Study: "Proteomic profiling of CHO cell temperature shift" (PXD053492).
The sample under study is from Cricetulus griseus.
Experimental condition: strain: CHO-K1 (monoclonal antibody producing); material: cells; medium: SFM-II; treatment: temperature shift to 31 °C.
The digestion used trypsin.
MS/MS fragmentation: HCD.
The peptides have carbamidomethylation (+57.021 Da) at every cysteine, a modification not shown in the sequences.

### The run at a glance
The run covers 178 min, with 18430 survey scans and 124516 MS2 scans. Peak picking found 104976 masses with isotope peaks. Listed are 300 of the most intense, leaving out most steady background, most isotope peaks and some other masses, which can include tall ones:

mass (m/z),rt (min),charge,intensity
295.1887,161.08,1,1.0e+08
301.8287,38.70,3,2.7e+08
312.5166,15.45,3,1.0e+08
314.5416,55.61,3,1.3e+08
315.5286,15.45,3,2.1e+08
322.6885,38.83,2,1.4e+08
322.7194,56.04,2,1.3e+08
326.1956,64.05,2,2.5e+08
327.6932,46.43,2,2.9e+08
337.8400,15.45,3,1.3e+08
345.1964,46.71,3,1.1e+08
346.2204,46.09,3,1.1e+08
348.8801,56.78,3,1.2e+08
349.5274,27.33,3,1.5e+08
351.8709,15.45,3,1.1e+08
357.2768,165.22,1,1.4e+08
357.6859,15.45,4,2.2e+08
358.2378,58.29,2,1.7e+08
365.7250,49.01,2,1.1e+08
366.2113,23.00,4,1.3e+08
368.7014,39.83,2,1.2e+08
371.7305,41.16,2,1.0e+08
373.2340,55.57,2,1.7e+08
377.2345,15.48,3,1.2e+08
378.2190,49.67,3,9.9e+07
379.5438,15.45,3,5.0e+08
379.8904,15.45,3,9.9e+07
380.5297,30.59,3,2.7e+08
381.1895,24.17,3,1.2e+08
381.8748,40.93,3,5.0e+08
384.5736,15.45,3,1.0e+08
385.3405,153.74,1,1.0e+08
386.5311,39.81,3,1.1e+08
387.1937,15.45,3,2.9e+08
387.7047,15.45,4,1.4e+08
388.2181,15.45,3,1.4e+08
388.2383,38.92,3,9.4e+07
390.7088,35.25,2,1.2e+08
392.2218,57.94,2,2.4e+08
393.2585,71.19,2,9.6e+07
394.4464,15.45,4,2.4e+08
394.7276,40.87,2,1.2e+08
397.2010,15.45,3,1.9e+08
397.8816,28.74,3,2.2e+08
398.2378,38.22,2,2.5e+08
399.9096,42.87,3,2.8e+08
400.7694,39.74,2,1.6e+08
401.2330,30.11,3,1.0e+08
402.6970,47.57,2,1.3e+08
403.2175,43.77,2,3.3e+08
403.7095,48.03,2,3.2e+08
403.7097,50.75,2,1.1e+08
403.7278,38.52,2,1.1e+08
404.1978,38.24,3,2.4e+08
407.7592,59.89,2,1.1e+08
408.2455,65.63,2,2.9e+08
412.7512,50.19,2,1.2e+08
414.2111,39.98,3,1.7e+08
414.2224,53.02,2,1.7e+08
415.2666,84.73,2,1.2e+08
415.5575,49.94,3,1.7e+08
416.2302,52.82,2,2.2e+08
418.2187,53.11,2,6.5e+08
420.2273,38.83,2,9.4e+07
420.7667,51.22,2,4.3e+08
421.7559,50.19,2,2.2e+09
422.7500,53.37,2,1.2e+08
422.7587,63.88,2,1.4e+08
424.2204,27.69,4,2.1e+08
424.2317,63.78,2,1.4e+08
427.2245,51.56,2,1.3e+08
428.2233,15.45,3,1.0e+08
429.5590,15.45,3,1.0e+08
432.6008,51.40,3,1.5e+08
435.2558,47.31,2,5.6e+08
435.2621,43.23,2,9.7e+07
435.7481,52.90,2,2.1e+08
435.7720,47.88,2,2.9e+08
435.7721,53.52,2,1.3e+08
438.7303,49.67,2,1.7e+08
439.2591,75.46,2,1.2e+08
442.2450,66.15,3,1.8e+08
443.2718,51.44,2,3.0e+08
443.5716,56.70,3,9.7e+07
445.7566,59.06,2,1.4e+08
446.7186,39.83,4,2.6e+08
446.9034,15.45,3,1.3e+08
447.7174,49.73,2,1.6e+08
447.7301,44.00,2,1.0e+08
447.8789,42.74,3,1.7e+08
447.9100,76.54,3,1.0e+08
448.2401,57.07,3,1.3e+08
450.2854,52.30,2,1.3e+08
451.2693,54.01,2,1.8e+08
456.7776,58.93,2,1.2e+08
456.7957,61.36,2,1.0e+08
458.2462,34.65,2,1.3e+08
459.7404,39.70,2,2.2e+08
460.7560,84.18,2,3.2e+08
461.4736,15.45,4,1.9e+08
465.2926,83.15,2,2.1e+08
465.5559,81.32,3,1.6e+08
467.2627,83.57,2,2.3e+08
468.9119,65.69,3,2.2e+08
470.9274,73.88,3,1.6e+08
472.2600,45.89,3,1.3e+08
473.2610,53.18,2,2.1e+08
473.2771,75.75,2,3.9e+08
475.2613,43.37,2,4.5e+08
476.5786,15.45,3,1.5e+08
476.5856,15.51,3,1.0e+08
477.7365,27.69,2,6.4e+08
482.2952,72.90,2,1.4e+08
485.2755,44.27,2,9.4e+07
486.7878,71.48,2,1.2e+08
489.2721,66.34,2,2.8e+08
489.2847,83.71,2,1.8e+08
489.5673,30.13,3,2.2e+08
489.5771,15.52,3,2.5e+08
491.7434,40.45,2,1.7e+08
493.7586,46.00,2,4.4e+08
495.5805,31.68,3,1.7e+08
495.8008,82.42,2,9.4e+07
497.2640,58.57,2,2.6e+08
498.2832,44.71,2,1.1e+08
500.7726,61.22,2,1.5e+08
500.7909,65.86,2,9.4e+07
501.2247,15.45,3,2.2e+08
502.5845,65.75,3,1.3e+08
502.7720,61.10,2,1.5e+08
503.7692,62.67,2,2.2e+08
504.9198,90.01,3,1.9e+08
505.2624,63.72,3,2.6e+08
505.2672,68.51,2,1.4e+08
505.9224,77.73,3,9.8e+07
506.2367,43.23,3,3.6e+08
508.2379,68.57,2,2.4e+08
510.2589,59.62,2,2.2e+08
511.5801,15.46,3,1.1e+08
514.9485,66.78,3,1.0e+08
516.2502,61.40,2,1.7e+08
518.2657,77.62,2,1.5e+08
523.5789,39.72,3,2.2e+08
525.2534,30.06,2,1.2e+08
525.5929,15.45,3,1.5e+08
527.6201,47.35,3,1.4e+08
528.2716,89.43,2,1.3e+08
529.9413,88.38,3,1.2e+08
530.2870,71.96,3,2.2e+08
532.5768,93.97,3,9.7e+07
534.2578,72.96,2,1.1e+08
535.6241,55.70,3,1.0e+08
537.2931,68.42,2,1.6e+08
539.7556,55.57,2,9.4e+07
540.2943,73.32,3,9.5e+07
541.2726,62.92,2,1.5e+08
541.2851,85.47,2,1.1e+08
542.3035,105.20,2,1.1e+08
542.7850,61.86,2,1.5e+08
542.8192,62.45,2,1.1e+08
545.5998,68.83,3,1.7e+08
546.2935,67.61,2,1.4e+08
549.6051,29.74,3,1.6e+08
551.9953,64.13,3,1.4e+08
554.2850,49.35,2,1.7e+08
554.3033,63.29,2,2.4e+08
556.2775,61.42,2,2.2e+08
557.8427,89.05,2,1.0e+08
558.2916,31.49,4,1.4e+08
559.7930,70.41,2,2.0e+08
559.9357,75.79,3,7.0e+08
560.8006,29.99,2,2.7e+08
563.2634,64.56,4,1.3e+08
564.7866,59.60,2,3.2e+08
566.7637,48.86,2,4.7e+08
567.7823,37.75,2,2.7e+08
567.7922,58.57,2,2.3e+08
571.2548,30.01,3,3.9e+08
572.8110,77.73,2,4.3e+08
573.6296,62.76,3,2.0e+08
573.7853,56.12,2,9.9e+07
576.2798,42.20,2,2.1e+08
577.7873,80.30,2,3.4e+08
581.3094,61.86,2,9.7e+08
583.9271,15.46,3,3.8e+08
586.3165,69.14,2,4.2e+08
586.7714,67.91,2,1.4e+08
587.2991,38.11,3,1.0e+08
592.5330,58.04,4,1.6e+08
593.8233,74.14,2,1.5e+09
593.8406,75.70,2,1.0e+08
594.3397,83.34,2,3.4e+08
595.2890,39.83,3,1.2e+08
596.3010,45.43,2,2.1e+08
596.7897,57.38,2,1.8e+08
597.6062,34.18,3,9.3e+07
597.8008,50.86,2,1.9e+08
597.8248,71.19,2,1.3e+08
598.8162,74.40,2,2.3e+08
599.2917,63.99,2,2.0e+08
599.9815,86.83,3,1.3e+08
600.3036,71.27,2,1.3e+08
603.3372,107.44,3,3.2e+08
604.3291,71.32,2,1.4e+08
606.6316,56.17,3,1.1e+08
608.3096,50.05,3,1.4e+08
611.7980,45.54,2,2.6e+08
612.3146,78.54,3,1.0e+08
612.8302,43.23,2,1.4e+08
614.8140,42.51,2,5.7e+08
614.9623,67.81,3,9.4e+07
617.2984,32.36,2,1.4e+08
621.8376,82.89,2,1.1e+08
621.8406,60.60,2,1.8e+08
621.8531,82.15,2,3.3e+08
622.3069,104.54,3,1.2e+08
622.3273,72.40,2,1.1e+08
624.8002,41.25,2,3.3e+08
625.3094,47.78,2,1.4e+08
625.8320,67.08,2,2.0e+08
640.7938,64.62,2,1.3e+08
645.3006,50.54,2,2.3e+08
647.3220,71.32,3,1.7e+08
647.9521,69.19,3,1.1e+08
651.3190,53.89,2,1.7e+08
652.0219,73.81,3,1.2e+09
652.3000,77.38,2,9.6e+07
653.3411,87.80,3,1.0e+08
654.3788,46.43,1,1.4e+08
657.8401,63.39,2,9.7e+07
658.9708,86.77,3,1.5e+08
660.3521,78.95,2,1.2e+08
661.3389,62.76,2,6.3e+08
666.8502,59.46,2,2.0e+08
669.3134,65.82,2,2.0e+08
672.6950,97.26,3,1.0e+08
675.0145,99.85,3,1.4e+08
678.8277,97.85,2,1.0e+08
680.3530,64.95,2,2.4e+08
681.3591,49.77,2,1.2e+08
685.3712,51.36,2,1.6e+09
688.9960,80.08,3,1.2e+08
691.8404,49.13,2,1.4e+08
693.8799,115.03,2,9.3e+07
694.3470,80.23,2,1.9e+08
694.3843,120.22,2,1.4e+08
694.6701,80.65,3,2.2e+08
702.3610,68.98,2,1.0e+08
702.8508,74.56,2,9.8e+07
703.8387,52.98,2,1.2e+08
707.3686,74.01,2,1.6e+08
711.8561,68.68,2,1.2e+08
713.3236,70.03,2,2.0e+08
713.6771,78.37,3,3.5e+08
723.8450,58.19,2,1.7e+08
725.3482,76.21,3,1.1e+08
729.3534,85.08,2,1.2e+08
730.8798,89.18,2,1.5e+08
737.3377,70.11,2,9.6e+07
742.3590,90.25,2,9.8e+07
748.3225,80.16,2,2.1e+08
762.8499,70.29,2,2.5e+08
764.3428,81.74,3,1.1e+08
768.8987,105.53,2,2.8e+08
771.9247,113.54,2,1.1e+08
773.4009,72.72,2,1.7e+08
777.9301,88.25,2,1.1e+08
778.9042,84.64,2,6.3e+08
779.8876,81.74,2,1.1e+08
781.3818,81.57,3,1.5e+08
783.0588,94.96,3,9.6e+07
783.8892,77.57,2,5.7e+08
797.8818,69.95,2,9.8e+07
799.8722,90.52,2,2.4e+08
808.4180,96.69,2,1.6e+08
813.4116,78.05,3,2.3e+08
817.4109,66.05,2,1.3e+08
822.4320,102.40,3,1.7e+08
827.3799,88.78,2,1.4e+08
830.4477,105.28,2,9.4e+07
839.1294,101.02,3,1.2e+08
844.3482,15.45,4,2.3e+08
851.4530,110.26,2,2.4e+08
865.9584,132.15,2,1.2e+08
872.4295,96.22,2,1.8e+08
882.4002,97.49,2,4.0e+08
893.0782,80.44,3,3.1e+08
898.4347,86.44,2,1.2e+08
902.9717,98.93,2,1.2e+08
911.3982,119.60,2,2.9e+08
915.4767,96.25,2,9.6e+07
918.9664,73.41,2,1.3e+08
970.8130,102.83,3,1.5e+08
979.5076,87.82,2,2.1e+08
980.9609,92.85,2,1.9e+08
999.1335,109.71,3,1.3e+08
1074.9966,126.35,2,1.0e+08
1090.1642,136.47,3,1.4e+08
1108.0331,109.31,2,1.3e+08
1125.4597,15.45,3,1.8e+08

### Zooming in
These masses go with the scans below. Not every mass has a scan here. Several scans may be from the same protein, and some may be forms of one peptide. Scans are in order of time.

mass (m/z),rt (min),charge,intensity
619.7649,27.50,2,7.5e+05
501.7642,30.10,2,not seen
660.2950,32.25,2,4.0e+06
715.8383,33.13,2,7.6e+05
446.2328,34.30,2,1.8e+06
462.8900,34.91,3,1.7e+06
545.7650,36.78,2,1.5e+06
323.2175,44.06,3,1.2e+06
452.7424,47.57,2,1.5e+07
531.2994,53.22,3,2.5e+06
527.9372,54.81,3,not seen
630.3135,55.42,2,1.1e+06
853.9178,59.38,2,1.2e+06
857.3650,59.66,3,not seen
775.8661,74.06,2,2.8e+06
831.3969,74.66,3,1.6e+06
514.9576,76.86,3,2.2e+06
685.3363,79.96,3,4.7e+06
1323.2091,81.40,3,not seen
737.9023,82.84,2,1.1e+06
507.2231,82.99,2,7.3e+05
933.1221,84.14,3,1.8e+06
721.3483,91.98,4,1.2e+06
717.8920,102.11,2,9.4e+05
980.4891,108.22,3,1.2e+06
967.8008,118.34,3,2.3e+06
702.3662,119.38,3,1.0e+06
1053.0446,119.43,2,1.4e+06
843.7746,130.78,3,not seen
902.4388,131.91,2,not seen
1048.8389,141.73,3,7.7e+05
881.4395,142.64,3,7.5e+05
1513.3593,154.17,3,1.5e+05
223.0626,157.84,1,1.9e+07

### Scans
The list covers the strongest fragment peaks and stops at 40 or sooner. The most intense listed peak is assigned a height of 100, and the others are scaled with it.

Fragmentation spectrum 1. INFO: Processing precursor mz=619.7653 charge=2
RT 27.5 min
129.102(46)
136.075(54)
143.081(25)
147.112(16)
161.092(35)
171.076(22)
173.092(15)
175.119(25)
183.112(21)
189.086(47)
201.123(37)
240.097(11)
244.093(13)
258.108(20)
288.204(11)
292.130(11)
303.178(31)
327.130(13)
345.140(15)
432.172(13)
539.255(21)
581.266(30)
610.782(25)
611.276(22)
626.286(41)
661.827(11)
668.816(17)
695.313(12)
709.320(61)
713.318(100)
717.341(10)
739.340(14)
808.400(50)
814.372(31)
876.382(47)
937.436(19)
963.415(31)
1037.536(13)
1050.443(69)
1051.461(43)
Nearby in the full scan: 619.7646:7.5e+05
Proposed sequence: STSSYSSSGYGR, 99%
From: Plectin (LOC113834516, A0A8C2MMF7)
Peak labels:
Y immonium 136.075
a2 161.092
b2-H2O 171.076
y1 175.119
b2 189.086
b3-H2O 258.108
b4-H2O 345.140
y5 539.255
y6 626.286
y7-H2O 695.313
y7 713.318
y8 876.382
y9 963.415
y10 1050.443

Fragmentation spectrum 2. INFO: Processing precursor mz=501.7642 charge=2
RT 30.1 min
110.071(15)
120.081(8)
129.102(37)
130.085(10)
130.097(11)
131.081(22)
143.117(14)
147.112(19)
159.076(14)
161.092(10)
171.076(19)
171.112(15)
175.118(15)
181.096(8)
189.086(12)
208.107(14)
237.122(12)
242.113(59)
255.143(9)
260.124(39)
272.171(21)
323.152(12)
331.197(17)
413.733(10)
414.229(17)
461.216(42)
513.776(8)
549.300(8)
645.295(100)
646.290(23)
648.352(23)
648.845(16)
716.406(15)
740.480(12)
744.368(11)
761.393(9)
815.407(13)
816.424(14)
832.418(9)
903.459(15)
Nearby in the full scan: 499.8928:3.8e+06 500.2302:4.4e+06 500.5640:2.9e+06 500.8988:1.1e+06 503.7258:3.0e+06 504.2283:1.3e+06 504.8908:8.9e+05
Proposed sequence: VAALQEESR, 90%
From: GRIP and coiled-coil domain-containing protein 2 (Gcc2, A0A8C2MZJ5)
Peak labels:
a2 143.117
b2 171.112
y1 175.118
y6 761.393
y7 832.418
y8 903.459

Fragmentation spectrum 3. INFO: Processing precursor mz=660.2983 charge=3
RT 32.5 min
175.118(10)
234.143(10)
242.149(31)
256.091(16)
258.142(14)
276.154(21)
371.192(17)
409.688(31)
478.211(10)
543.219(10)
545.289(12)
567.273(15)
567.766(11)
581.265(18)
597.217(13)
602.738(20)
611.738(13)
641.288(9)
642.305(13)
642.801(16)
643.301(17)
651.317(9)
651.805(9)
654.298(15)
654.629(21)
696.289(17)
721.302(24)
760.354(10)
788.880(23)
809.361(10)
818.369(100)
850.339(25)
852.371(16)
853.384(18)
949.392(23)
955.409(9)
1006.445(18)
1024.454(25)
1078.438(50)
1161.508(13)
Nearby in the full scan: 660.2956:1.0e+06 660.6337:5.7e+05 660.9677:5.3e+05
Proposed sequence: GSEEGHVLSQHPGQMEEK, 90%
From: Leucine-rich repeat flightless-interacting protein 1 (I79_023832, G3IJ02)
Peak labels:
b3-H2O 256.091
y2-H2O 258.142
y2 276.154
y7 2+ 409.688
y8 2+ 478.211
internal-PGQME 543.219
b11 2+ 581.265
b6 597.217
y17 3+ 641.288
y11 2+ 642.305
y11 2+ isotope 642.801
y11 2+ 2nd isotope 643.301
p-H2O 3+ 654.298
p-NH3 3+ 654.629
b7 696.289
y6 721.302
y13 2+ 760.354
y14 2+ 788.880
b8 809.361
y7 818.369
b16 2+ 852.371
y15 2+ 853.384
y8 955.409
b10-H2O 1006.445
b10 1024.454
b11 1161.508

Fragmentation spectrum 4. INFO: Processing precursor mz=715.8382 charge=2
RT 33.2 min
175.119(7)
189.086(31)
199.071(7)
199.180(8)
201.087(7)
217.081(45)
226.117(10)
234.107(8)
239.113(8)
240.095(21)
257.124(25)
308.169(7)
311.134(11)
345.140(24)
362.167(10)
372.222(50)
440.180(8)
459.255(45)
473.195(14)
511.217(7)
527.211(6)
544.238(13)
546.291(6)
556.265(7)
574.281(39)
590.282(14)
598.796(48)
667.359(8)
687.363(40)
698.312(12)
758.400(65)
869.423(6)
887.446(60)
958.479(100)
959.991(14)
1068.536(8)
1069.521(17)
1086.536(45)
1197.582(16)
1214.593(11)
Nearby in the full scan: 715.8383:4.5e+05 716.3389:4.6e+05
Proposed sequence: SEQQAEALDSPQK, 99%
From: Leucine-rich repeat flightless-interacting protein 1 (I79_023832, G3IJ02)
Peak labels:
a2 189.086
b2-H2O 199.071
internal-AE 201.087
b2 217.081
internal-PQ 226.117
internal-QQ 257.124
b3 345.140
y3 372.222
y4 459.255
b4 473.195
b5-NH3 527.211
b5 544.238
y5-H2O 556.265
y5 574.281
y11-H2O 2+ 598.796
y6 687.363
y7 758.400
y8-H2O 869.423
y8 887.446
y9 958.479
y10-H2O 1068.536
y10-NH3 1069.521
y10 1086.536
y11 1214.593

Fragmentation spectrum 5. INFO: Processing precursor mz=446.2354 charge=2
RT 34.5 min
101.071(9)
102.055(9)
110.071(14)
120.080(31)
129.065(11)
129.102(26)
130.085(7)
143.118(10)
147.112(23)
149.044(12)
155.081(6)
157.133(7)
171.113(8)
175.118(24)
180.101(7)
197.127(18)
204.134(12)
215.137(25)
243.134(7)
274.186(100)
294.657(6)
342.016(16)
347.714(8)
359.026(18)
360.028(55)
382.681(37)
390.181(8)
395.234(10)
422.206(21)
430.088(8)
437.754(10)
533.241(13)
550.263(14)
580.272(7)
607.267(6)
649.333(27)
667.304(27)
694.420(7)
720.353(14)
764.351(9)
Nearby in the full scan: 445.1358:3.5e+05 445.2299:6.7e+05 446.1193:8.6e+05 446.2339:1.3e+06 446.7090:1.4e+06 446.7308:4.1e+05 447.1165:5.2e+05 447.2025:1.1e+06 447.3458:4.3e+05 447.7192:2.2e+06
Proposed sequence: EIVQSMGK, 90%
From: Leucine-rich repeat flightless-interacting protein 1 (I79_023832, G3IJ02)
Peak labels:
Q immonium 101.071
a1 102.055
y1-H2O 129.102
y1-NH3 130.085
y1 147.112
y2 204.134
a2 215.137
b2 243.134
y4 422.206
y5-NH3 533.241
y5 550.263
y6 649.333

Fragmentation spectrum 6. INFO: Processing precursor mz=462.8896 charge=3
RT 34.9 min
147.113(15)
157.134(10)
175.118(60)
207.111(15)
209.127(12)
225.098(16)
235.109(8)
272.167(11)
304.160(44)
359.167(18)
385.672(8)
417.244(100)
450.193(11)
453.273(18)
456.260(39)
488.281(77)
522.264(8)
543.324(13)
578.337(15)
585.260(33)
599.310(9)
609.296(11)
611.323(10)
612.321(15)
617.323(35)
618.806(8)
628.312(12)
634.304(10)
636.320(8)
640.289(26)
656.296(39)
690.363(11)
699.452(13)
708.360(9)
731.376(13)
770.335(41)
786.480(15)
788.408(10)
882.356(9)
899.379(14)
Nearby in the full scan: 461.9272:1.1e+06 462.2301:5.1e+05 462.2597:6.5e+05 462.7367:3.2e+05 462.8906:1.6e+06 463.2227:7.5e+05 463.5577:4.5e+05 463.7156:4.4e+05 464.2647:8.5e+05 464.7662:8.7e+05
Proposed sequence: [-17.0265]-QREEMLEALER, 90%
From: a variant or close relative of Leucine-rich repeat flightless-interacting protein 1 (I79_023832, G3IJ02)
Peak labels:
y1 175.118
y3 2+ 209.127
y2 304.160
b6 2+ 385.672
y3 417.244
b7 2+ 450.193
y4 488.281
y5-H2O 599.310
y5 617.323
b6 770.335
b7-NH3 882.356
b7 899.379

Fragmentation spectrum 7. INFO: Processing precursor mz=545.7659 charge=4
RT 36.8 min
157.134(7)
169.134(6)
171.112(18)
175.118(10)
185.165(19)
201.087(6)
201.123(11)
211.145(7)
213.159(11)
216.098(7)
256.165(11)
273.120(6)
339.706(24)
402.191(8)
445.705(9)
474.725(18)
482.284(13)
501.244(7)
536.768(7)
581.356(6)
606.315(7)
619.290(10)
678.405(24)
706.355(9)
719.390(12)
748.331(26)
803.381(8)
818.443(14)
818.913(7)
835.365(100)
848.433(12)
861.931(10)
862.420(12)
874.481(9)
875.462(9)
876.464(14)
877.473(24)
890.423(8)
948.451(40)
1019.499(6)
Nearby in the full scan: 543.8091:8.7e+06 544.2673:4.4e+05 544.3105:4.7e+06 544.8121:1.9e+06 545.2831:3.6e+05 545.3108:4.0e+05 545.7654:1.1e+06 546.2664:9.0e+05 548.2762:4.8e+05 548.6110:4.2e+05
Proposed sequence: AVADTSSEDKGPGTGEPVAVHR, 90%
From: Zinc fingers and homeoboxes protein 3 (Zhx3, A0A9J7KAW8)
Peak labels:
b2 171.112
y1 175.118
y6 2+ 339.706
y4 482.284
y5 581.356
y6 678.405
y17 2+ 861.931
Likely interfering peptide: AALSEDEVEK [z=2] - b3 256.165, y5 619.290, y6 748.331, y7 835.365, y8 948.451

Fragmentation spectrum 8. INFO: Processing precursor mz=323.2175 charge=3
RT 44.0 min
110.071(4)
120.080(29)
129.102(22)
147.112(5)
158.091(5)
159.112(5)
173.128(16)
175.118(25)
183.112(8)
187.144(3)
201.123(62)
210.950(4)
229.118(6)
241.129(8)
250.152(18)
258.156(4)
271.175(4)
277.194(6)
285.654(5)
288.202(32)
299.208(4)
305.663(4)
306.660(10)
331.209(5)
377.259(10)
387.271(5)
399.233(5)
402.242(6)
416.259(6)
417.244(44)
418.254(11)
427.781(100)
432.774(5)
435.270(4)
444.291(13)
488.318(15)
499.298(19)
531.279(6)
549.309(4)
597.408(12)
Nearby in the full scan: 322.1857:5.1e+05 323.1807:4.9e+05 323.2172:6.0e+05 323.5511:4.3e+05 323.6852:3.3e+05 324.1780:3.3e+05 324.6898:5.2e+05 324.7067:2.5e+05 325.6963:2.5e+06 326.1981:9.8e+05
Proposed sequence: LTRPLVLR, 99%
From: Copine-3 (Cpne3, G3I9G3)
Peak labels:
y1-NH3 158.091
y1 175.118
a2 187.144
y2-NH3 271.175
y2 288.202
y5 2+ 299.208
y6 2+ 377.259
y3 387.271
y7 2+ 427.781
y5 597.408

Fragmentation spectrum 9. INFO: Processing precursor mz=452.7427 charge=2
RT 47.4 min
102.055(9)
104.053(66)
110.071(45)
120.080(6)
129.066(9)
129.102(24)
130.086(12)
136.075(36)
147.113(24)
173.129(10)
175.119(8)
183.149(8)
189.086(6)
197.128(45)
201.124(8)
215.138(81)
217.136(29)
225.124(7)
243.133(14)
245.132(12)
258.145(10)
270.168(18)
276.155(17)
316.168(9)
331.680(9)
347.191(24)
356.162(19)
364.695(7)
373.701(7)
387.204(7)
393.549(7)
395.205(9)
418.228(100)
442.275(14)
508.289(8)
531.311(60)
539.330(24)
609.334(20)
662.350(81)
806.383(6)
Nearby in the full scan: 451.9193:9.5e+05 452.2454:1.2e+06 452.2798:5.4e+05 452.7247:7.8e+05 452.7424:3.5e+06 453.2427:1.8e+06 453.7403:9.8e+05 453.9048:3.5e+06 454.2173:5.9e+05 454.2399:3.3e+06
Proposed sequence: EIMIAAEK, 99%
From: Cytochrome c oxidase subunit 5B, mitochondrial (LOC100768321, G3H1Q7)
Peak labels:
a1 102.055
M immonium 104.053
y1-H2O 129.102
y1-NH3 130.086
y1 147.113
a2 215.138
internal-IM-CO 217.136
b2-H2O 225.124
b2 243.133
internal-IM 245.132
y2-H2O 258.145
y2 276.155
internal-MIA 316.168
y6 2+ 331.680
y3 347.191
b3-H2O 356.162
internal-MIAA 387.204
y4 418.228
y5 531.311
y6 662.350

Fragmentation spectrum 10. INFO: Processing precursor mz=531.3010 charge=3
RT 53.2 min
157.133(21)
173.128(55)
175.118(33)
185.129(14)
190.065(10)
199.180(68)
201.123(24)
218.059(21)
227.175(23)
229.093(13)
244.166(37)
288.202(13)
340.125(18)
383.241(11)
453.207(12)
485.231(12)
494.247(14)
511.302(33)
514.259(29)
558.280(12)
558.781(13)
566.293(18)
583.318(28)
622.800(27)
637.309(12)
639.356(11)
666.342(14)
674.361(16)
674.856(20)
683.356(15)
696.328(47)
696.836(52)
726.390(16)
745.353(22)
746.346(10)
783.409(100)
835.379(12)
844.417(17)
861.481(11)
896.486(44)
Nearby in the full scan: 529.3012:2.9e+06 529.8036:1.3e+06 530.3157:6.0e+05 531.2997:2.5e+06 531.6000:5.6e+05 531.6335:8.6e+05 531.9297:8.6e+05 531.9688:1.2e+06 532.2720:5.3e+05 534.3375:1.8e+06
Proposed sequence: ILQNNLLGSQGAHVK, 99%
From: DNA-directed RNA polymerase subunit (Polr1a, A0A9J7GIK1)
Peak labels:
a2 199.180
b2 227.175
internal-NN 229.093
y3 383.241
y5 511.302
b5-NH3 566.293
b5 583.318
y6 639.356
y13-H2O 2+ 674.361
y13-NH3 2+ 674.856
y13 2+ 683.356
y7 726.390
y8 783.409
y9 896.486

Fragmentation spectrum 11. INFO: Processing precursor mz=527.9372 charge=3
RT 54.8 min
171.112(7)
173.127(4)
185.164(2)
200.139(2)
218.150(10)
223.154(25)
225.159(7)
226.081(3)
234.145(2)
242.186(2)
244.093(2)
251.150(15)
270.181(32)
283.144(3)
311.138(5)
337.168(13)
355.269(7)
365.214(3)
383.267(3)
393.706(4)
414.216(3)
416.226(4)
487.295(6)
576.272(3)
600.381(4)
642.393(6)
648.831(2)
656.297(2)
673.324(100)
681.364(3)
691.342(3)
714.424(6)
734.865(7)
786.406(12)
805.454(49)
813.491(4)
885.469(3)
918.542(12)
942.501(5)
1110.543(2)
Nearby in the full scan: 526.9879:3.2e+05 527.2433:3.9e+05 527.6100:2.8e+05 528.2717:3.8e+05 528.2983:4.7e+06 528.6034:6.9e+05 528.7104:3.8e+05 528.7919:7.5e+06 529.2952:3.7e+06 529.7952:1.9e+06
Proposed sequence: ISSLAEEKDEFVSK, 65%
From: GRIP and coiled-coil domain-containing protein 2 (Gcc2, A0A8C2MZJ5), if the peptide is right
Peak labels:
a2 173.127
y2 234.145
y12 2+ 691.342
y13 2+ 734.865
y9 1110.543
Likely interfering peptide: HIYLLPSGR [z=2] - b2 251.150, b3 414.216, y4 416.226, y6 642.393, y7 805.454, y8 918.542

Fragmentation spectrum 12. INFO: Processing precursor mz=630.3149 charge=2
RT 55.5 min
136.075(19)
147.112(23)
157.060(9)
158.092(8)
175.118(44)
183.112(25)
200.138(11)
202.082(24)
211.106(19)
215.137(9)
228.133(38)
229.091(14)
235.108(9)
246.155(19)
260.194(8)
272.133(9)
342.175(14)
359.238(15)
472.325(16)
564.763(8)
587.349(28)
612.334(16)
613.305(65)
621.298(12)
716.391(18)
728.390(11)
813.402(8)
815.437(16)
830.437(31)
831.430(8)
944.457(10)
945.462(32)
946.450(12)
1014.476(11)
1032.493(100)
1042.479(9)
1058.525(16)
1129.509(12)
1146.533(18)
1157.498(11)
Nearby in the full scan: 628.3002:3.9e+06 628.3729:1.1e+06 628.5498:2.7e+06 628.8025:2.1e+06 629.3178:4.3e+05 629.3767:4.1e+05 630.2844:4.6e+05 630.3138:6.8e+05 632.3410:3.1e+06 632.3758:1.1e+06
Proposed sequence: LNSDNEDLLAR, 99%
From: GRIP and coiled-coil domain-containing protein 2 (Gcc2, A0A8C2MZJ5)
Peak labels:
y1-NH3 158.092
y1 175.118
a2 200.138
internal-NS 202.082
b2-NH3 211.106
b2 228.133
y2 246.155
y3 359.238
y4 472.325
y10-H2O 2+ 564.763
y5 587.349
y6 716.391
y7-NH3 813.402
y7 830.437
y8 945.462
b9 1014.476
y9 1032.493
y10-NH3 1129.509
y10 1146.533

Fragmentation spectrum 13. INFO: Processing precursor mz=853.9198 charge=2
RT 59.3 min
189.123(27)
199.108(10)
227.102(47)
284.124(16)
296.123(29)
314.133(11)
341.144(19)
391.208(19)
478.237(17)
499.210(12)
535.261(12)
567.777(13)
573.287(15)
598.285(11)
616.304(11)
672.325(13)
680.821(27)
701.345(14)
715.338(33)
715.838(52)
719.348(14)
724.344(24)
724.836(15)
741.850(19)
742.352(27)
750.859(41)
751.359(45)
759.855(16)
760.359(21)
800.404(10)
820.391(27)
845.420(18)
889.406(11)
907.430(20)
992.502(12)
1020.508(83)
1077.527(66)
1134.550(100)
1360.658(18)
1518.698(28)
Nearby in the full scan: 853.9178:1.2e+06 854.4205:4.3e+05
Proposed sequence: RYASGPSTSLGGPESAVA, 99%
From: Plectin (LOC113834516, A0A8C2MMF7)
Peak labels:
y2 189.123
internal-PE-CO 199.108
internal-PE 227.102
internal-GPE 284.124
internal-PES-H2O 296.123
internal-PES 314.133
internal-GGPE 341.144
b3 391.208
b4 478.237
b5 535.261
b12 2+ 567.777
y6 573.287
b13 2+ 616.304
b14-NH3 2+ 672.325
b14 2+ 680.821
b7-H2O 701.345
b15-H2O 2+ 715.338
b15-NH3 2+ 715.838
b7 719.348
b15 2+ 724.344
b16-H2O 2+ 750.859
b16-NH3 2+ 751.359
b16 2+ 759.855
b16 2+ isotope 760.359
y9 800.404
b8 820.391
p-NH3 2+ 845.420
b9-H2O 889.406
b9 907.430
b10 1020.508
b11 1077.527
b12 1134.550
b14 1360.658
b16 1518.698

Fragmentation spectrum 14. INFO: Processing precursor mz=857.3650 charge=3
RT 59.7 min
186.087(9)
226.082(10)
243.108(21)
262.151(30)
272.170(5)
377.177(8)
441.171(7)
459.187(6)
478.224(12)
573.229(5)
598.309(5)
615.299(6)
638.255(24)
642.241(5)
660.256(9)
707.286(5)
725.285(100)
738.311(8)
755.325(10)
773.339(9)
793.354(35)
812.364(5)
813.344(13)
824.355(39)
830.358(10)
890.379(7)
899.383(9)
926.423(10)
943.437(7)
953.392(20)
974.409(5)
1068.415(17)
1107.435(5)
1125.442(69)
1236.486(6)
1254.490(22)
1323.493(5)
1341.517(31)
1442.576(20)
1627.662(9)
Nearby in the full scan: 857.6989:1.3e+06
Proposed sequence: NQSENSIGLGQTSEGDEVSCTDSR, 99%
From: Leucine-rich repeat flightless-interacting protein 1 (I79_023832, G3IJ02)
Peak labels:
internal-GQ 186.087
b2-NH3 226.082
b2 243.108
y2 262.151
y3 377.177
b4-H2O 441.171
b4 459.187
y4 478.224
b5 573.229
y5 638.255
b6-H2O 642.241
b6 660.256
y6-H2O 707.286
y6 725.285
b7-H2O 755.325
b7 773.339
b8-H2O 812.364
b8-NH3 813.344
y7 824.355
b8 830.358
y17-H2O 2+ 890.379
y17 2+ 899.383
b9-NH3 926.423
b9 943.437
y8 953.392
y9 1068.415
y10-H2O 1107.435
y10 1125.442
y11-H2O 1236.486
y11 1254.490
y12-H2O 1323.493
y12 1341.517
y13 1442.576
y15 1627.662

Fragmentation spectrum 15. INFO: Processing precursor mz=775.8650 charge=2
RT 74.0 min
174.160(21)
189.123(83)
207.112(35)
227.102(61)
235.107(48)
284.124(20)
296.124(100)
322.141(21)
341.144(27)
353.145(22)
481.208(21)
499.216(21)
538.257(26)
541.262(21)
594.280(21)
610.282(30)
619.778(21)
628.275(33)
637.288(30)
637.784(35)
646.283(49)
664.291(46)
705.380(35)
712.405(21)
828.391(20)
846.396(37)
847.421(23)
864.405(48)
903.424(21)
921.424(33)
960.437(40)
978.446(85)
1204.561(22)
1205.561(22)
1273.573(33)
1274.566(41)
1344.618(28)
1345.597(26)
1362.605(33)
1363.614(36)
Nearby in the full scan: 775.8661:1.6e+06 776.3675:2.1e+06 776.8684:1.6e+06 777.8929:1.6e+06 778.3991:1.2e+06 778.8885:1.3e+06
Relative to scan 13, this peptide measures about 156.11 Da lighter. Shared peaks include that scan's y2. Moved by the same mass: scan 13's b8 to 664.291 (b7 here), b10 to 864.405 (b9 here), b11 to 921.424 (b10 here), b12 to 978.446 (b11 here), b16 to 1362.605 (b15 here).
Proposed sequence: YASGPSTSLGGPESAVA, 99%
From: Plectin (LOC113834516, A0A8C2MMF7)
Peak labels:
y2 189.123
a2 207.112
internal-PE 227.102
b2 235.107
internal-GPE 284.124
b3 322.141
internal-GGPE 341.144
b7-H2O 646.283
b7 664.291
b9-H2O 846.396
b9 864.405
b10-H2O 903.424
b10 921.424
b11-H2O 960.437
b11 978.446
b14-H2O 1273.573
b14-H2O isotope 1274.566
b15-H2O 1344.618
b15 1362.605
b15 isotope 1363.614

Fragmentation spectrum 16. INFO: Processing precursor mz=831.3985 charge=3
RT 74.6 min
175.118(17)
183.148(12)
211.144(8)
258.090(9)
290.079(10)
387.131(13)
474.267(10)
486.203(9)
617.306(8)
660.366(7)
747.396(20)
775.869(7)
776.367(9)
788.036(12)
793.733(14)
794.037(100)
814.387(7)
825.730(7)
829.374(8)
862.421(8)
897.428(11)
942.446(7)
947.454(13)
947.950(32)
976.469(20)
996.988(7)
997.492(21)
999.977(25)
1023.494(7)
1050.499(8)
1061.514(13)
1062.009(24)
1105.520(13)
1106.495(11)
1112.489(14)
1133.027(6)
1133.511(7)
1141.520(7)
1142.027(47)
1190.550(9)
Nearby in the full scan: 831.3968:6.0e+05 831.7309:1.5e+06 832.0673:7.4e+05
Proposed sequence: LPCEVTELTTDKENDSSVAIDR, 99%
From: DNA-directed RNA polymerase subunit (Polr1a, A0A9J7GIK1)
Peak labels:
y1 175.118
a2 183.148
b2 211.144
internal-PCE 387.131
y4 474.267
internal-PCEV 486.203
y11 2+ 617.306
y6 660.366
y7 747.396
y14 2+ 775.869
y14 2+ isotope 776.367
p-NH3 3+ 825.730
b7 829.374
y8 862.421
y17 2+ 947.454
y9 976.469
y18 2+ 996.988
y19 2+ 1061.514
y19 2+ isotope 1062.009
y10 1105.520
y20 2+ 1141.520

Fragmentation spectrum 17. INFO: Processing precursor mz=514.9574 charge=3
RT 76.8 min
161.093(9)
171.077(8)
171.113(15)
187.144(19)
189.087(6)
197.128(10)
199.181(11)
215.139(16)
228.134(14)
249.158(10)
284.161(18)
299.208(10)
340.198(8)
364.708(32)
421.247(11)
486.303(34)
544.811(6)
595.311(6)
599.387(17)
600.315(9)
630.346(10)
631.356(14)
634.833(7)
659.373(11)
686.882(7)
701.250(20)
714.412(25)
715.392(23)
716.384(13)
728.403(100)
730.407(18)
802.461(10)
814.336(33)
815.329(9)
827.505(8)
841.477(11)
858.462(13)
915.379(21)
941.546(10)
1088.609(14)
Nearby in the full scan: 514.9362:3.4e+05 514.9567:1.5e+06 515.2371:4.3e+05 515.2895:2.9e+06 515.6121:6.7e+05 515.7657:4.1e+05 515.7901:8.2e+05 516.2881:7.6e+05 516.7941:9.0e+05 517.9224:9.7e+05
Proposed sequence: LGGVQFNIDLPNKK, 99%
From: Copper transport protein ATOX1 (Atox1, A0A9J7GE91)
Peak labels:
b2 171.113
b3 228.134
internal-PNK 340.198
y4 486.303
y9 2+ 544.811
y5 599.387
y12 2+ 686.882
y6 714.412
y13 2+ 715.392
y7 827.505
y8 941.546
y9 1088.609

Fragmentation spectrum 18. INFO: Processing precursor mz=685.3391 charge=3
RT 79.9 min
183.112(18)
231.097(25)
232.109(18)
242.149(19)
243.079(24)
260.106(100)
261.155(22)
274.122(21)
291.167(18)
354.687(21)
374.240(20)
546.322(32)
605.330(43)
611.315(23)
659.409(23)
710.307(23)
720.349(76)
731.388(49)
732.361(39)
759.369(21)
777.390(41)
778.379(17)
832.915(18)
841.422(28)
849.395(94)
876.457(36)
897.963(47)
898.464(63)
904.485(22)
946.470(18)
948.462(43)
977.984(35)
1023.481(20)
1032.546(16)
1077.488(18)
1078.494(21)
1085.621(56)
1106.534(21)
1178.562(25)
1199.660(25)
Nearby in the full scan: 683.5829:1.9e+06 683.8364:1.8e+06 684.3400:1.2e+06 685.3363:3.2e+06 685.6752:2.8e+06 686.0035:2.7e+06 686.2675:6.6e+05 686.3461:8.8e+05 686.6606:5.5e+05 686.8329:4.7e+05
Proposed sequence: VCIESEHNPDTLLATLNK, 99%
From: Copper transport protein ATOX1 (Atox1, A0A9J7GE91)
Peak labels:
a2 232.109
b2 260.106
y2 261.155
y3 374.240
y5 546.322
y6 659.409
y15-NH3 2+ 832.915
y15 2+ 841.422
y16 2+ 897.963
y16 2+ isotope 898.464
y17 2+ 977.984
y10 1085.621
y11 1199.660

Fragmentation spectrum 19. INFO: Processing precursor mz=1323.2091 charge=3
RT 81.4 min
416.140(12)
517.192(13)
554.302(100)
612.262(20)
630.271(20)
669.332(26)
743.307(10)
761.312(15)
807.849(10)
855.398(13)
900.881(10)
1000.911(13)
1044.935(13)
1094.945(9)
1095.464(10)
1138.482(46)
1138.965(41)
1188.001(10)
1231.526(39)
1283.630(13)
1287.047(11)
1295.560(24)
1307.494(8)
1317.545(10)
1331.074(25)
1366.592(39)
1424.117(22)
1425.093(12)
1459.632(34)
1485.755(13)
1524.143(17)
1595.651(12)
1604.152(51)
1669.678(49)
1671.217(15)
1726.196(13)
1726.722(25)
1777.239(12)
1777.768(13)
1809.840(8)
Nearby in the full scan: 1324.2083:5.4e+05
Proposed sequence: AGDGDTLMCEADAAQSVSTSAEGEETEERDADDPAGGPR, 99%
From: Leucine-rich repeat flightless-interacting protein 1 (I79_023832, G3IJ02)
Peak labels:
b5 416.140
b6 517.192
y6 554.302
b7-H2O 612.262
b7 630.271
y7 669.332
b8-H2O 743.307
b8 761.312
y15 2+ 807.849
y9 855.398
y17 2+ 900.881
y19 2+ 1000.911
y21 2+ 1094.945
y22 2+ 1138.482
y23 2+ 1188.001
y24 2+ 1231.526
y25-NH3 2+ 1287.047
y25 2+ 1295.560
b13 1307.494
p-NH3 3+ 1317.545
y26 2+ 1331.074
y27 2+ 1366.592
y28 2+ 1424.117
y29 2+ 1459.632
y30 2+ 1524.143
y31-NH3 2+ 1595.651
y31 2+ 1604.152
y32 2+ 1669.678
y33 2+ 1726.196
y16-NH3 1726.722

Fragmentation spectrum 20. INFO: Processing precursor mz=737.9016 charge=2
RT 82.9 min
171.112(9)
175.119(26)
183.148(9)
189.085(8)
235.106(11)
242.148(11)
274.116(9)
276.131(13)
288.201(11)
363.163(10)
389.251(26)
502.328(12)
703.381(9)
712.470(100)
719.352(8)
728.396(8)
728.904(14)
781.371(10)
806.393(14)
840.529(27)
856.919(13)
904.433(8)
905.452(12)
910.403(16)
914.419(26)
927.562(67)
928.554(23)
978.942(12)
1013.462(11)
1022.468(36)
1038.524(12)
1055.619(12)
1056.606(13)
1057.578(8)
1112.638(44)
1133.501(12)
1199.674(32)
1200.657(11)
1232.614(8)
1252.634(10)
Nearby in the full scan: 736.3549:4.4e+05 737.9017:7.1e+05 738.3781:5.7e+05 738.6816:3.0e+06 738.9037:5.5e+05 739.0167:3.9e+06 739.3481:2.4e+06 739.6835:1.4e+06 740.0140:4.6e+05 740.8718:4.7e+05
Proposed sequence: GAFSGQSQPLLTLR, 99%
From: TBC1 domain family member 5 (Tbc1d5, A0A9J7JAR7)
Peak labels:
y1 175.119
internal-FS 235.106
b3 276.131
y2 288.201
b4 363.163
y3 389.251
y4 502.328
y6 712.470
p-H2O 2+ 728.904
y7 840.529
y8 927.562
y9 1055.619
y10 1112.638
y11 1199.674

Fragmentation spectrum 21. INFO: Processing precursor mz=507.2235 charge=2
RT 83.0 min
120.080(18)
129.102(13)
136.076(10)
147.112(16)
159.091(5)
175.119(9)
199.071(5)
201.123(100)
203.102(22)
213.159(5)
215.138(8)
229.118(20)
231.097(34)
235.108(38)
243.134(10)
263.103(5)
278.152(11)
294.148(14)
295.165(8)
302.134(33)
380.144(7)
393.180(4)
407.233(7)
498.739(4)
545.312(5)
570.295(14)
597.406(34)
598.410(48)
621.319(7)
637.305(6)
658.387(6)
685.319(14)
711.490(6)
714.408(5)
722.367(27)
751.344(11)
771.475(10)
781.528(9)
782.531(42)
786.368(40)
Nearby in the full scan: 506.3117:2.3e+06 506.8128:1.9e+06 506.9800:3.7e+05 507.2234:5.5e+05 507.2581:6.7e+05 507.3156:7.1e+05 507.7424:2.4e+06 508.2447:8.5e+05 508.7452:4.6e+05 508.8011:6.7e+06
Proposed sequence: DFNMIDMK, 99%
From: DNA-directed RNA polymerase subunit (Polr1a, A0A9J7GIK1)
Peak labels:
F immonium 120.080
y1-H2O 129.102
y1 147.112
a2 235.108
b2 263.103
y2 278.152
y3 393.180
y5 637.305
y6 751.344

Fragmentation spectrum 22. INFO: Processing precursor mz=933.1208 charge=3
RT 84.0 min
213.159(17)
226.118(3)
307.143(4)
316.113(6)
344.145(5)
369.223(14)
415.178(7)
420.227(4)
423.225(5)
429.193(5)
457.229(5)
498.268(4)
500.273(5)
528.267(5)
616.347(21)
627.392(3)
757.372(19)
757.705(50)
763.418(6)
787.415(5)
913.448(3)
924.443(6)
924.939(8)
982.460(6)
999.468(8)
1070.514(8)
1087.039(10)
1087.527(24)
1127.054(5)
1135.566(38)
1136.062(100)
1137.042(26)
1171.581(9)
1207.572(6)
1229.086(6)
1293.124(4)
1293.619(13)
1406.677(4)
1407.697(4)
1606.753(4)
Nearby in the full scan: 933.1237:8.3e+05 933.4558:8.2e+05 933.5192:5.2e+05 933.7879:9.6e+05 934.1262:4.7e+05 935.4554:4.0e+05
Proposed sequence: IVEDAPPIDLQAEAQHASGEVEEPPR, 90%
From: DNA-directed RNA polymerase subunit beta (Polr2b, A0A061IR03)
Peak labels:
b2 213.159
internal-EDA 316.113
internal-VED 344.145
y3 369.223
internal-PPID 423.225
b4 457.229
y4 498.268
a5 500.273
b5 528.267
y17 2+ 924.443
y17 2+ isotope 924.939
y9-NH3 982.460
y9 999.468
y10 1070.514
y20 2+ 1087.039
y21-NH3 2+ 1127.054
y21 2+ 1135.566
y21 2+ isotope 1136.062
y11 1207.572
y24 2+ 1293.124
y24 2+ isotope 1293.619
y13 1406.677
y15 1606.753

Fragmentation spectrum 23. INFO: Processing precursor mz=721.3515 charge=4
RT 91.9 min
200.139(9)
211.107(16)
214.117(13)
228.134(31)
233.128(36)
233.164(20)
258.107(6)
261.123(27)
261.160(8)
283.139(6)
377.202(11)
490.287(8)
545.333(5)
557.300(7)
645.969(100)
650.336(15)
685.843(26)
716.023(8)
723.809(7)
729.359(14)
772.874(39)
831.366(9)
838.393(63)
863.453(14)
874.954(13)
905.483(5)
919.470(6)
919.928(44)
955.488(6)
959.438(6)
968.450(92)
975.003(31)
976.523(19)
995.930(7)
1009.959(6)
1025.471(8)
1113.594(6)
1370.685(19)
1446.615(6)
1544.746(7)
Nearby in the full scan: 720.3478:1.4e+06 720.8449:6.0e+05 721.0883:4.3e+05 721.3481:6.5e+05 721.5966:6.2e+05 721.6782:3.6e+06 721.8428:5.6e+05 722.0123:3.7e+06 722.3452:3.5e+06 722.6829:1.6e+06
Proposed sequence: unassigned
Part of the spectrum fits: INPYMSSPCHIEMILTEK [z=3] - b2 228.134, y3 377.202, y4 490.287, y7 863.453, y9 1113.594, y11 1370.685, y13 1544.746

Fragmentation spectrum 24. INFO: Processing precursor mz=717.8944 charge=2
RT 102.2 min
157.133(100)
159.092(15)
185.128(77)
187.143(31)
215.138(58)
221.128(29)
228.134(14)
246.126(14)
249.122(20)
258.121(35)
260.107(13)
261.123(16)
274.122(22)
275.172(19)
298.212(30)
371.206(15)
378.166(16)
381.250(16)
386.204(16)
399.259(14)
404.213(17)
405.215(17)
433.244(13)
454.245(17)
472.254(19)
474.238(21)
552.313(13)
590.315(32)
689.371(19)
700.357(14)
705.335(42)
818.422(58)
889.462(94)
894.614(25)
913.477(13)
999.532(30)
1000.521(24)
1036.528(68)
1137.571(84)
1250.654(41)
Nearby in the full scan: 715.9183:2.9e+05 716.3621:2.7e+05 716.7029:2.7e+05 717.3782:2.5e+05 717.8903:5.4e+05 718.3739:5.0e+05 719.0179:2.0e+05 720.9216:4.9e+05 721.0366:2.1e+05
Proposed sequence: AILTFALDSVEQK, 99%
From: Exosome complex component RRP46 (Exosc5, A0A8C2MBR6)
Peak labels:
a2 157.133
b2 185.128
internal-LT-CO 187.143
internal-LT 215.138
internal-TF-CO 221.128
internal-TF 249.122
y2 275.172
b3 298.212
b4-H2O 381.250
y3-H2O 386.204
b4 399.259
y3 404.213
internal-LTFA 433.244
y5 590.315
y6 705.335
y7 818.422
y8 889.462
y9 1036.528
y10 1137.571
y11 1250.654

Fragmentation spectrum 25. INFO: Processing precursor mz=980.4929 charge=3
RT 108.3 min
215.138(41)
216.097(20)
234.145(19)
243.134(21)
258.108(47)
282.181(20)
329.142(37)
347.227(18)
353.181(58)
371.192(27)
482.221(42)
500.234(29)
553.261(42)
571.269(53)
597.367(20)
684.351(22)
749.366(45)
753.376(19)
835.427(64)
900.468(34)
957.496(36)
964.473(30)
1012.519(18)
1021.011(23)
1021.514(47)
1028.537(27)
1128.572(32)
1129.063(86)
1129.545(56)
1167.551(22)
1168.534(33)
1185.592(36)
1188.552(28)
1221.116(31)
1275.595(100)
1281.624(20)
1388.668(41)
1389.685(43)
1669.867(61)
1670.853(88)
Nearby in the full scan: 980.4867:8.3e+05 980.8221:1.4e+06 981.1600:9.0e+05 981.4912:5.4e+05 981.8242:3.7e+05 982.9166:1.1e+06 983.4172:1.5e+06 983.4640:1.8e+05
Proposed sequence: EIQEALSQLEEPALISCAGSTDHLLSK, 99%
From: Huntingtin-interacting protein 1 (Hip1, A0A9J7FYV6)
Peak labels:
a2 215.138
internal-SQ 216.097
y2 234.145
b2 243.134
internal-QE 258.108
internal-PAL 282.181
internal-QEA 329.142
y3 347.227
b3-H2O 353.181
b3 371.192
b4-H2O 482.221
b4 500.234
b5-H2O 553.261
b5 571.269
y5 597.367
b6 684.351
b7-H2O 753.376
y16 2+ 835.427
y8 900.468
y9 957.496
y18 2+ 964.473
b9 1012.519
y19 2+ 1021.011
y19 2+ isotope 1021.514
y10 1028.537
y21 2+ 1128.572
y11 1188.552
y12 1275.595
y13 1388.668
y16 1669.867

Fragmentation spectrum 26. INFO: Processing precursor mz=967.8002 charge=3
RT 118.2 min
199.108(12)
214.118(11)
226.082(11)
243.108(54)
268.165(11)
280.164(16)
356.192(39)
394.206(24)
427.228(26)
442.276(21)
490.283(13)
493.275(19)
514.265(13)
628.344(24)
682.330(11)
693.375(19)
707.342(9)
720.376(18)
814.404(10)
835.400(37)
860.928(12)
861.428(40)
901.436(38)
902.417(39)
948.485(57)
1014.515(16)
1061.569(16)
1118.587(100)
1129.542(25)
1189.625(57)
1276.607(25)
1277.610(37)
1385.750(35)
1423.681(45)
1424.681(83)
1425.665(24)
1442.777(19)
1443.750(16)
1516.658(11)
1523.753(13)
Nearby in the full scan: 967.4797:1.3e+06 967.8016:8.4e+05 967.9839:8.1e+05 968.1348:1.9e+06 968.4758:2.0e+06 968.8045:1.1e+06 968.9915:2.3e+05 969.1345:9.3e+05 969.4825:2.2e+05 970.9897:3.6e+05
Proposed sequence: NQLASWSDPTEETGPVAGILDTETLEK, 99%
From: Plectin (LOC113834516, A0A8C2MMF7)
Peak labels:
internal-PT 199.108
b2-NH3 226.082
b2 243.108
internal-PVA 268.165
b3 356.192
b4 427.228
y4 490.283
b5 514.265
b6-H2O 682.330
y13 2+ 693.375
y6 720.376
y7 835.400
y8 948.485
y9 1061.569
y10 1118.587
y11 1189.625
y13 1385.750
y14 1442.777
b14 1516.658
Likely interfering peptide: VNPTVFFDISADGEPLGR [z=2] - b2 214.118, y4 442.276, y8 814.404, y9 901.436, y10 1014.515, y11 1129.542, y12 1276.607, y13 1423.681

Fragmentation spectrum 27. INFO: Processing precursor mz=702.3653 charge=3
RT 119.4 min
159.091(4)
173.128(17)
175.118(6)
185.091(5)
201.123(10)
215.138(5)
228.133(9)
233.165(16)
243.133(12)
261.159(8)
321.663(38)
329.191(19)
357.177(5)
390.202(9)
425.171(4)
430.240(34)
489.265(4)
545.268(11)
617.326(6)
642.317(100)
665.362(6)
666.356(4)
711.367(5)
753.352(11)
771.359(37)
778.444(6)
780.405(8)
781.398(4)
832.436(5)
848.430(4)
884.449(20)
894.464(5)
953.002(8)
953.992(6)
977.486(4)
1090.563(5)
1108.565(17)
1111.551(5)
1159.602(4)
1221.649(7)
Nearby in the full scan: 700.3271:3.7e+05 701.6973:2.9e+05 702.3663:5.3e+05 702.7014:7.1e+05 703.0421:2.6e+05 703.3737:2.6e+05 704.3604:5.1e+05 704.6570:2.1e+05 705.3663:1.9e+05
Proposed sequence: FLEVQYLTGGLIEPDTPGR, 99%
From: Plectin (LOC113834516, A0A8C2MMF7)
Peak labels:
y1 175.118
internal-LT 215.138
internal-VQ 228.133
a2 233.165
internal-LE 243.133
b2 261.159
y6 2+ 321.663
y3 329.191
internal-EVQ 357.177
b3 390.202
y4 430.240
b4 489.265
y5 545.268
b5 617.326
y6 642.317
y7-H2O 753.352
y7 771.359
y8 884.449
b8-NH3 977.486
b10-H2O 1090.563
b10 1108.565
b11 1221.649

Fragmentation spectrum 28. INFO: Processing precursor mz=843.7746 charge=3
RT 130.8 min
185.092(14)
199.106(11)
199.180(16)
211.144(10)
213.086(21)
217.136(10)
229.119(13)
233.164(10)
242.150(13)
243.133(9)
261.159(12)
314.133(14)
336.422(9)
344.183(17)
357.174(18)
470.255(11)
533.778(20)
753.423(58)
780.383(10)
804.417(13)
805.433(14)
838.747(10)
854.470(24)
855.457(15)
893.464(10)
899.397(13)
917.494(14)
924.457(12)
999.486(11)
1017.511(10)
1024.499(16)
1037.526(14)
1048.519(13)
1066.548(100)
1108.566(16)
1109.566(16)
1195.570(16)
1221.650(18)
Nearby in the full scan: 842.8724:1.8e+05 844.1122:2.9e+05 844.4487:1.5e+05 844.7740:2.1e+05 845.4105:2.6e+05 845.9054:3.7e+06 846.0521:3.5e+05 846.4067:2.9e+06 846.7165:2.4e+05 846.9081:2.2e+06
Compared with scan 27, this peptide measures about 424.23 Da heavier. Shared peaks include that scan's b2, b10 and b11. Shifted by that mass, divided by the ion's charge: scan 27's y3 to 753.423 (y7 here), y4 to 854.470 (y8 here), y6 to 1066.548 (y10 here), y6 2+ to 533.778 (y10 2+ here).
Proposed sequence: FLEVQYLTGGLIEPDTPGRVPLD, 90%
From: Plectin (LOC113834516, A0A8C2MMF7)
Peak labels:
internal-PD-CO 185.092
internal-TP 199.106
internal-PL 211.144
internal-PD 213.086
y2-H2O 229.119
a2 233.164
internal-LE 243.133
b2 261.159
internal-PDT 314.133
y3 344.183
internal-EVQ 357.174
y10 2+ 533.778
y7 753.423
b6 780.383
y8 854.470
b7 893.464
y10 1066.548
b10 1108.566
b10 isotope 1109.566
b11 1221.650

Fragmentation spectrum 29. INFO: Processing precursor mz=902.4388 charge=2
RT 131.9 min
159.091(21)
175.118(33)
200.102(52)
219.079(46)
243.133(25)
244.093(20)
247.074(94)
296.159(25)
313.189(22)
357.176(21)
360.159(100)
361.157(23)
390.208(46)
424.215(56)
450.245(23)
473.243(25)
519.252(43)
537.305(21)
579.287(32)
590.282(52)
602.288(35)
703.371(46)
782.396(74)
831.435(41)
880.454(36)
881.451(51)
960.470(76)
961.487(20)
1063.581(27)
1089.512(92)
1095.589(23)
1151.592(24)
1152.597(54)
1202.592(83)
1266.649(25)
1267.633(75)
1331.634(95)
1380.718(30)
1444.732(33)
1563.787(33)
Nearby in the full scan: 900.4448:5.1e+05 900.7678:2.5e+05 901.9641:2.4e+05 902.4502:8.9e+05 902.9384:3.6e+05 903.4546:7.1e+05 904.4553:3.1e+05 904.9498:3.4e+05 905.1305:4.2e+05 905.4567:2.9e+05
Proposed sequence: DMLLELEEQLAESQR, 99%
From: Leucine-rich repeat flightless-interacting protein 1 (I79_023832, G3IJ02)
Peak labels:
y1 175.118
a2 219.079
internal-LE 243.133
b2 247.074
b3 360.159
y3 390.208
b4 473.243
y4 519.252
y5 590.282
b5 602.288
y6 703.371
y7 831.435
y8 960.470
y9 1089.512
y10 1202.592
b11-H2O 1267.633
y11 1331.634
y12 1444.732

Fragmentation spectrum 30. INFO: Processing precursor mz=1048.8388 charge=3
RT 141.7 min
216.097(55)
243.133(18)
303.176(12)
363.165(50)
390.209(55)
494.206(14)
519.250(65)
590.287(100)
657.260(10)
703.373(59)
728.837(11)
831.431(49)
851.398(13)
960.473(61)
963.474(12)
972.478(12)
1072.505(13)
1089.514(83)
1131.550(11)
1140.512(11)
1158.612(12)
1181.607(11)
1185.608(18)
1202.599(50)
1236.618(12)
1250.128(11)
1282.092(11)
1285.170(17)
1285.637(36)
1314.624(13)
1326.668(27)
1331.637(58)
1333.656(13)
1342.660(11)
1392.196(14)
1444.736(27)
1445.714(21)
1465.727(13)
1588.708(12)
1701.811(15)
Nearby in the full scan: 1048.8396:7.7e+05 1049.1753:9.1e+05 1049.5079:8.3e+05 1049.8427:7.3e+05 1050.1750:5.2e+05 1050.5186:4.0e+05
Against scan 29, this peptide measures about 1340.63 Da heavier. Shared peaks include that scan's y5, y6, y7, y8, y9, y10, y11 and y12.
Proposed sequence: TNFMYQVDTLKDMLLELEEQLAESQR, 99%
From: Leucine-rich repeat flightless-interacting protein 1 (I79_023832, G3IJ02)
Peak labels:
b2 216.097
internal-LE 243.133
y2 303.176
b3 363.165
y3 390.209
b4 494.206
y4 519.250
y5 590.287
y6 703.373
b12 2+ 728.837
y7 831.431
y8 960.473
y9 1089.514
y10 1202.599
y11-NH3 1314.624
y11 1331.637
y12 1444.736

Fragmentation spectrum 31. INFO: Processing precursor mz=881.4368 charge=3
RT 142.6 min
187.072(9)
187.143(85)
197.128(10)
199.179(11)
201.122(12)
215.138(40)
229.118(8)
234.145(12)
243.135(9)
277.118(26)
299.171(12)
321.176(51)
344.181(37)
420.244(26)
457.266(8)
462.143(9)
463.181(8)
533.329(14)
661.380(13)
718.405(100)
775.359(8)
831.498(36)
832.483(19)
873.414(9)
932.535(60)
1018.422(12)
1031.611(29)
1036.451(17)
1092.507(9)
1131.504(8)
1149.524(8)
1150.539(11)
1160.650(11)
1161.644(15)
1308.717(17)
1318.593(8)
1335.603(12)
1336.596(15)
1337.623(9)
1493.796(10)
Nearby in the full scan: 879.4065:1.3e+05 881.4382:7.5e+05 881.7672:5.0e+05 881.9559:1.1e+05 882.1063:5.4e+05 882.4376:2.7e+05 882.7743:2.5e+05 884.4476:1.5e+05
Proposed sequence: TIELSDDDFLGEFEVTLGQIVSSK, 99%
From: Copine-3 (Cpne3, G3I9G3)
Peak labels:
internal-GE 187.072
a2 187.143
b2-H2O 197.128
internal-LS 201.122
b2 215.138
internal-EV 229.118
y2 234.145
internal-IE 243.135
internal-EF 277.118
internal-LGQ 299.171
y3 321.176
b3 344.181
y4 420.244
b4 457.266
internal-GEFE 463.181
y5 533.329
y6 661.380
y7 718.405
y8 831.498
y9 932.535
b9-H2O 1018.422
y10 1031.611
b9 1036.451
b10-H2O 1131.504
b10 1149.524
y11 1160.650
y11 isotope 1161.644
b12 1335.603
b12 isotope 1336.596
y14 1493.796

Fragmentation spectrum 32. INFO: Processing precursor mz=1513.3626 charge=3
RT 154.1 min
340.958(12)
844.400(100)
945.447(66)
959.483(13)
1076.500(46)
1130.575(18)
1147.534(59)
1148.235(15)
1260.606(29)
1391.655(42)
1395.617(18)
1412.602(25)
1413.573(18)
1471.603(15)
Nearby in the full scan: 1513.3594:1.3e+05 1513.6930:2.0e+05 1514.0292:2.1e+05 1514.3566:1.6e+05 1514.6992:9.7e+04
Proposed sequence: EYNNYSWQDLVASGVVEYIDTLEEETVMLAMTPDDLQEK, 60%
From: DNA-directed RNA polymerase subunit beta (Polr2b, A0A061IR03), if the peptide is right
Peak labels:
y7 844.400
y8 945.447
y10 1147.534
y11 1260.606
y12 1391.655
b11 1412.602

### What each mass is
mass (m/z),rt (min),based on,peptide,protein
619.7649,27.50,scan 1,STSSYSSSGYGR,Plectin (A0A8C2MMF7)
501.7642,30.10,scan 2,VAALQEESR,Gcc2
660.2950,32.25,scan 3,GSEEGHVLSQHPGQMEEK,Leucine-rich repeat flightless-interacting protein 1 (G3IJ02)
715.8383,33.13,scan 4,SEQQAEALDSPQK,Leucine-rich repeat flightless-interacting protein 1 (G3IJ02)
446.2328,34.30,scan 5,EIVQSMGK,Leucine-rich repeat flightless-interacting protein 1 (G3IJ02)
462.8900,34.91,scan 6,[-17.0265]-QREEMLEALER,a variant or close relative of Leucine-rich repeat flightless-interacting protein 1 (G3IJ02)
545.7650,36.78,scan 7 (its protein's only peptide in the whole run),AVADTSSEDKGPGTGEPVAVHR,Zhx3 (rests on one peptide)
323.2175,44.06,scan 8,LTRPLVLR,Cpne3
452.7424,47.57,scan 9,EIMIAAEK,"Cytochrome c oxidase subunit 5B, mitochondrial (G3H1Q7)"
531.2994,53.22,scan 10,ILQNNLLGSQGAHVK,Polr1a
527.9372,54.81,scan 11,ISSLAEEKDEFVSK (uncertain),"Gcc2, if the peptide is right"
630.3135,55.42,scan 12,LNSDNEDLLAR,Gcc2
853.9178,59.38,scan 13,RYASGPSTSLGGPESAVA,Plectin (A0A8C2MMF7)
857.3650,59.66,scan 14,NQSENSIGLGQTSEGDEVSCTDSR,Leucine-rich repeat flightless-interacting protein 1 (G3IJ02)
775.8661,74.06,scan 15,YASGPSTSLGGPESAVA,Plectin (A0A8C2MMF7)
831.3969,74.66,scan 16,LPCEVTELTTDKENDSSVAIDR,Polr1a
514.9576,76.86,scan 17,LGGVQFNIDLPNKK,Atox1
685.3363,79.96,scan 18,VCIESEHNPDTLLATLNK,Atox1
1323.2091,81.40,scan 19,AGDGDTLMCEADAAQSVSTSAEGEETEERDADDPAGGPR,Leucine-rich repeat flightless-interacting protein 1 (G3IJ02)
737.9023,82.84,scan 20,GAFSGQSQPLLTLR,Tbc1d5
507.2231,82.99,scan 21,DFNMIDMK,Polr1a
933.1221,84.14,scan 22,IVEDAPPIDLQAEAQHASGEVEEPPR,Polr2b
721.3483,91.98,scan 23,unknown,-
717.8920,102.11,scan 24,AILTFALDSVEQK,Exosc5
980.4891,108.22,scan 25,EIQEALSQLEEPALISCAGSTDHLLSK,Hip1
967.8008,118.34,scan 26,NQLASWSDPTEETGPVAGILDTETLEK,Plectin (A0A8C2MMF7)
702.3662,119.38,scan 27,FLEVQYLTGGLIEPDTPGR,Plectin (A0A8C2MMF7)
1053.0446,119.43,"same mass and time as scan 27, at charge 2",FLEVQYLTGGLIEPDTPGR,Plectin (A0A8C2MMF7)
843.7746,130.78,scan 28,FLEVQYLTGGLIEPDTPGRVPLD,Plectin (A0A8C2MMF7)
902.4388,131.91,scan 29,DMLLELEEQLAESQR,Leucine-rich repeat flightless-interacting protein 1 (G3IJ02)
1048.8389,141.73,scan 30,TNFMYQVDTLKDMLLELEEQLAESQR,Leucine-rich repeat flightless-interacting protein 1 (G3IJ02)
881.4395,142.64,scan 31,TIELSDDDFLGEFEVTLGQIVSSK,Cpne3
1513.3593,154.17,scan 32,EYNNYSWQDLVASGVVEYIDTLEEETVMLAMTPDDLQEK (uncertain),"Polr2b, if the peptide is right"
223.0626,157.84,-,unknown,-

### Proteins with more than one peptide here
- Scans 1, 13, 15, 26, 27 and 28: 6 peptides of Plectin (LOC113834516, A0A8C2MMF7). These scans cover residues 4410-4436, 4532-4554 and 4663-4692 of its 4692 residues.
- Scans 2 and 12: 2 peptides of GRIP and coiled-coil domain-containing protein 2 (Gcc2, A0A8C2MZJ5). These scans cover residues 1064-1074 and 1299-1307 of its 1689 residues. Scan 11 may belong here too.
- Scans 3, 4, 5, 6, 14, 19, 29 and 30: 8 peptides of Leucine-rich repeat flightless-interacting protein 1 (I79_023832, G3IJ02) or of its close relatives.
- Scans 8 and 31: 2 peptides of Copine-3 (Cpne3, G3I9G3). These scans cover residues 86-109 and 111-118 of its 533 residues.
- Scans 10, 16 and 21: 3 peptides of DNA-directed RNA polymerase subunit (Polr1a, A0A9J7GIK1). These scans cover residues 168-182, 358-379 and 864-871 of its 1718 residues.
- Scans 17 and 18: 2 peptides of Copper transport protein ATOX1 (Atox1, A0A9J7GE91). These scans cover residues 47-78 of its 89 residues.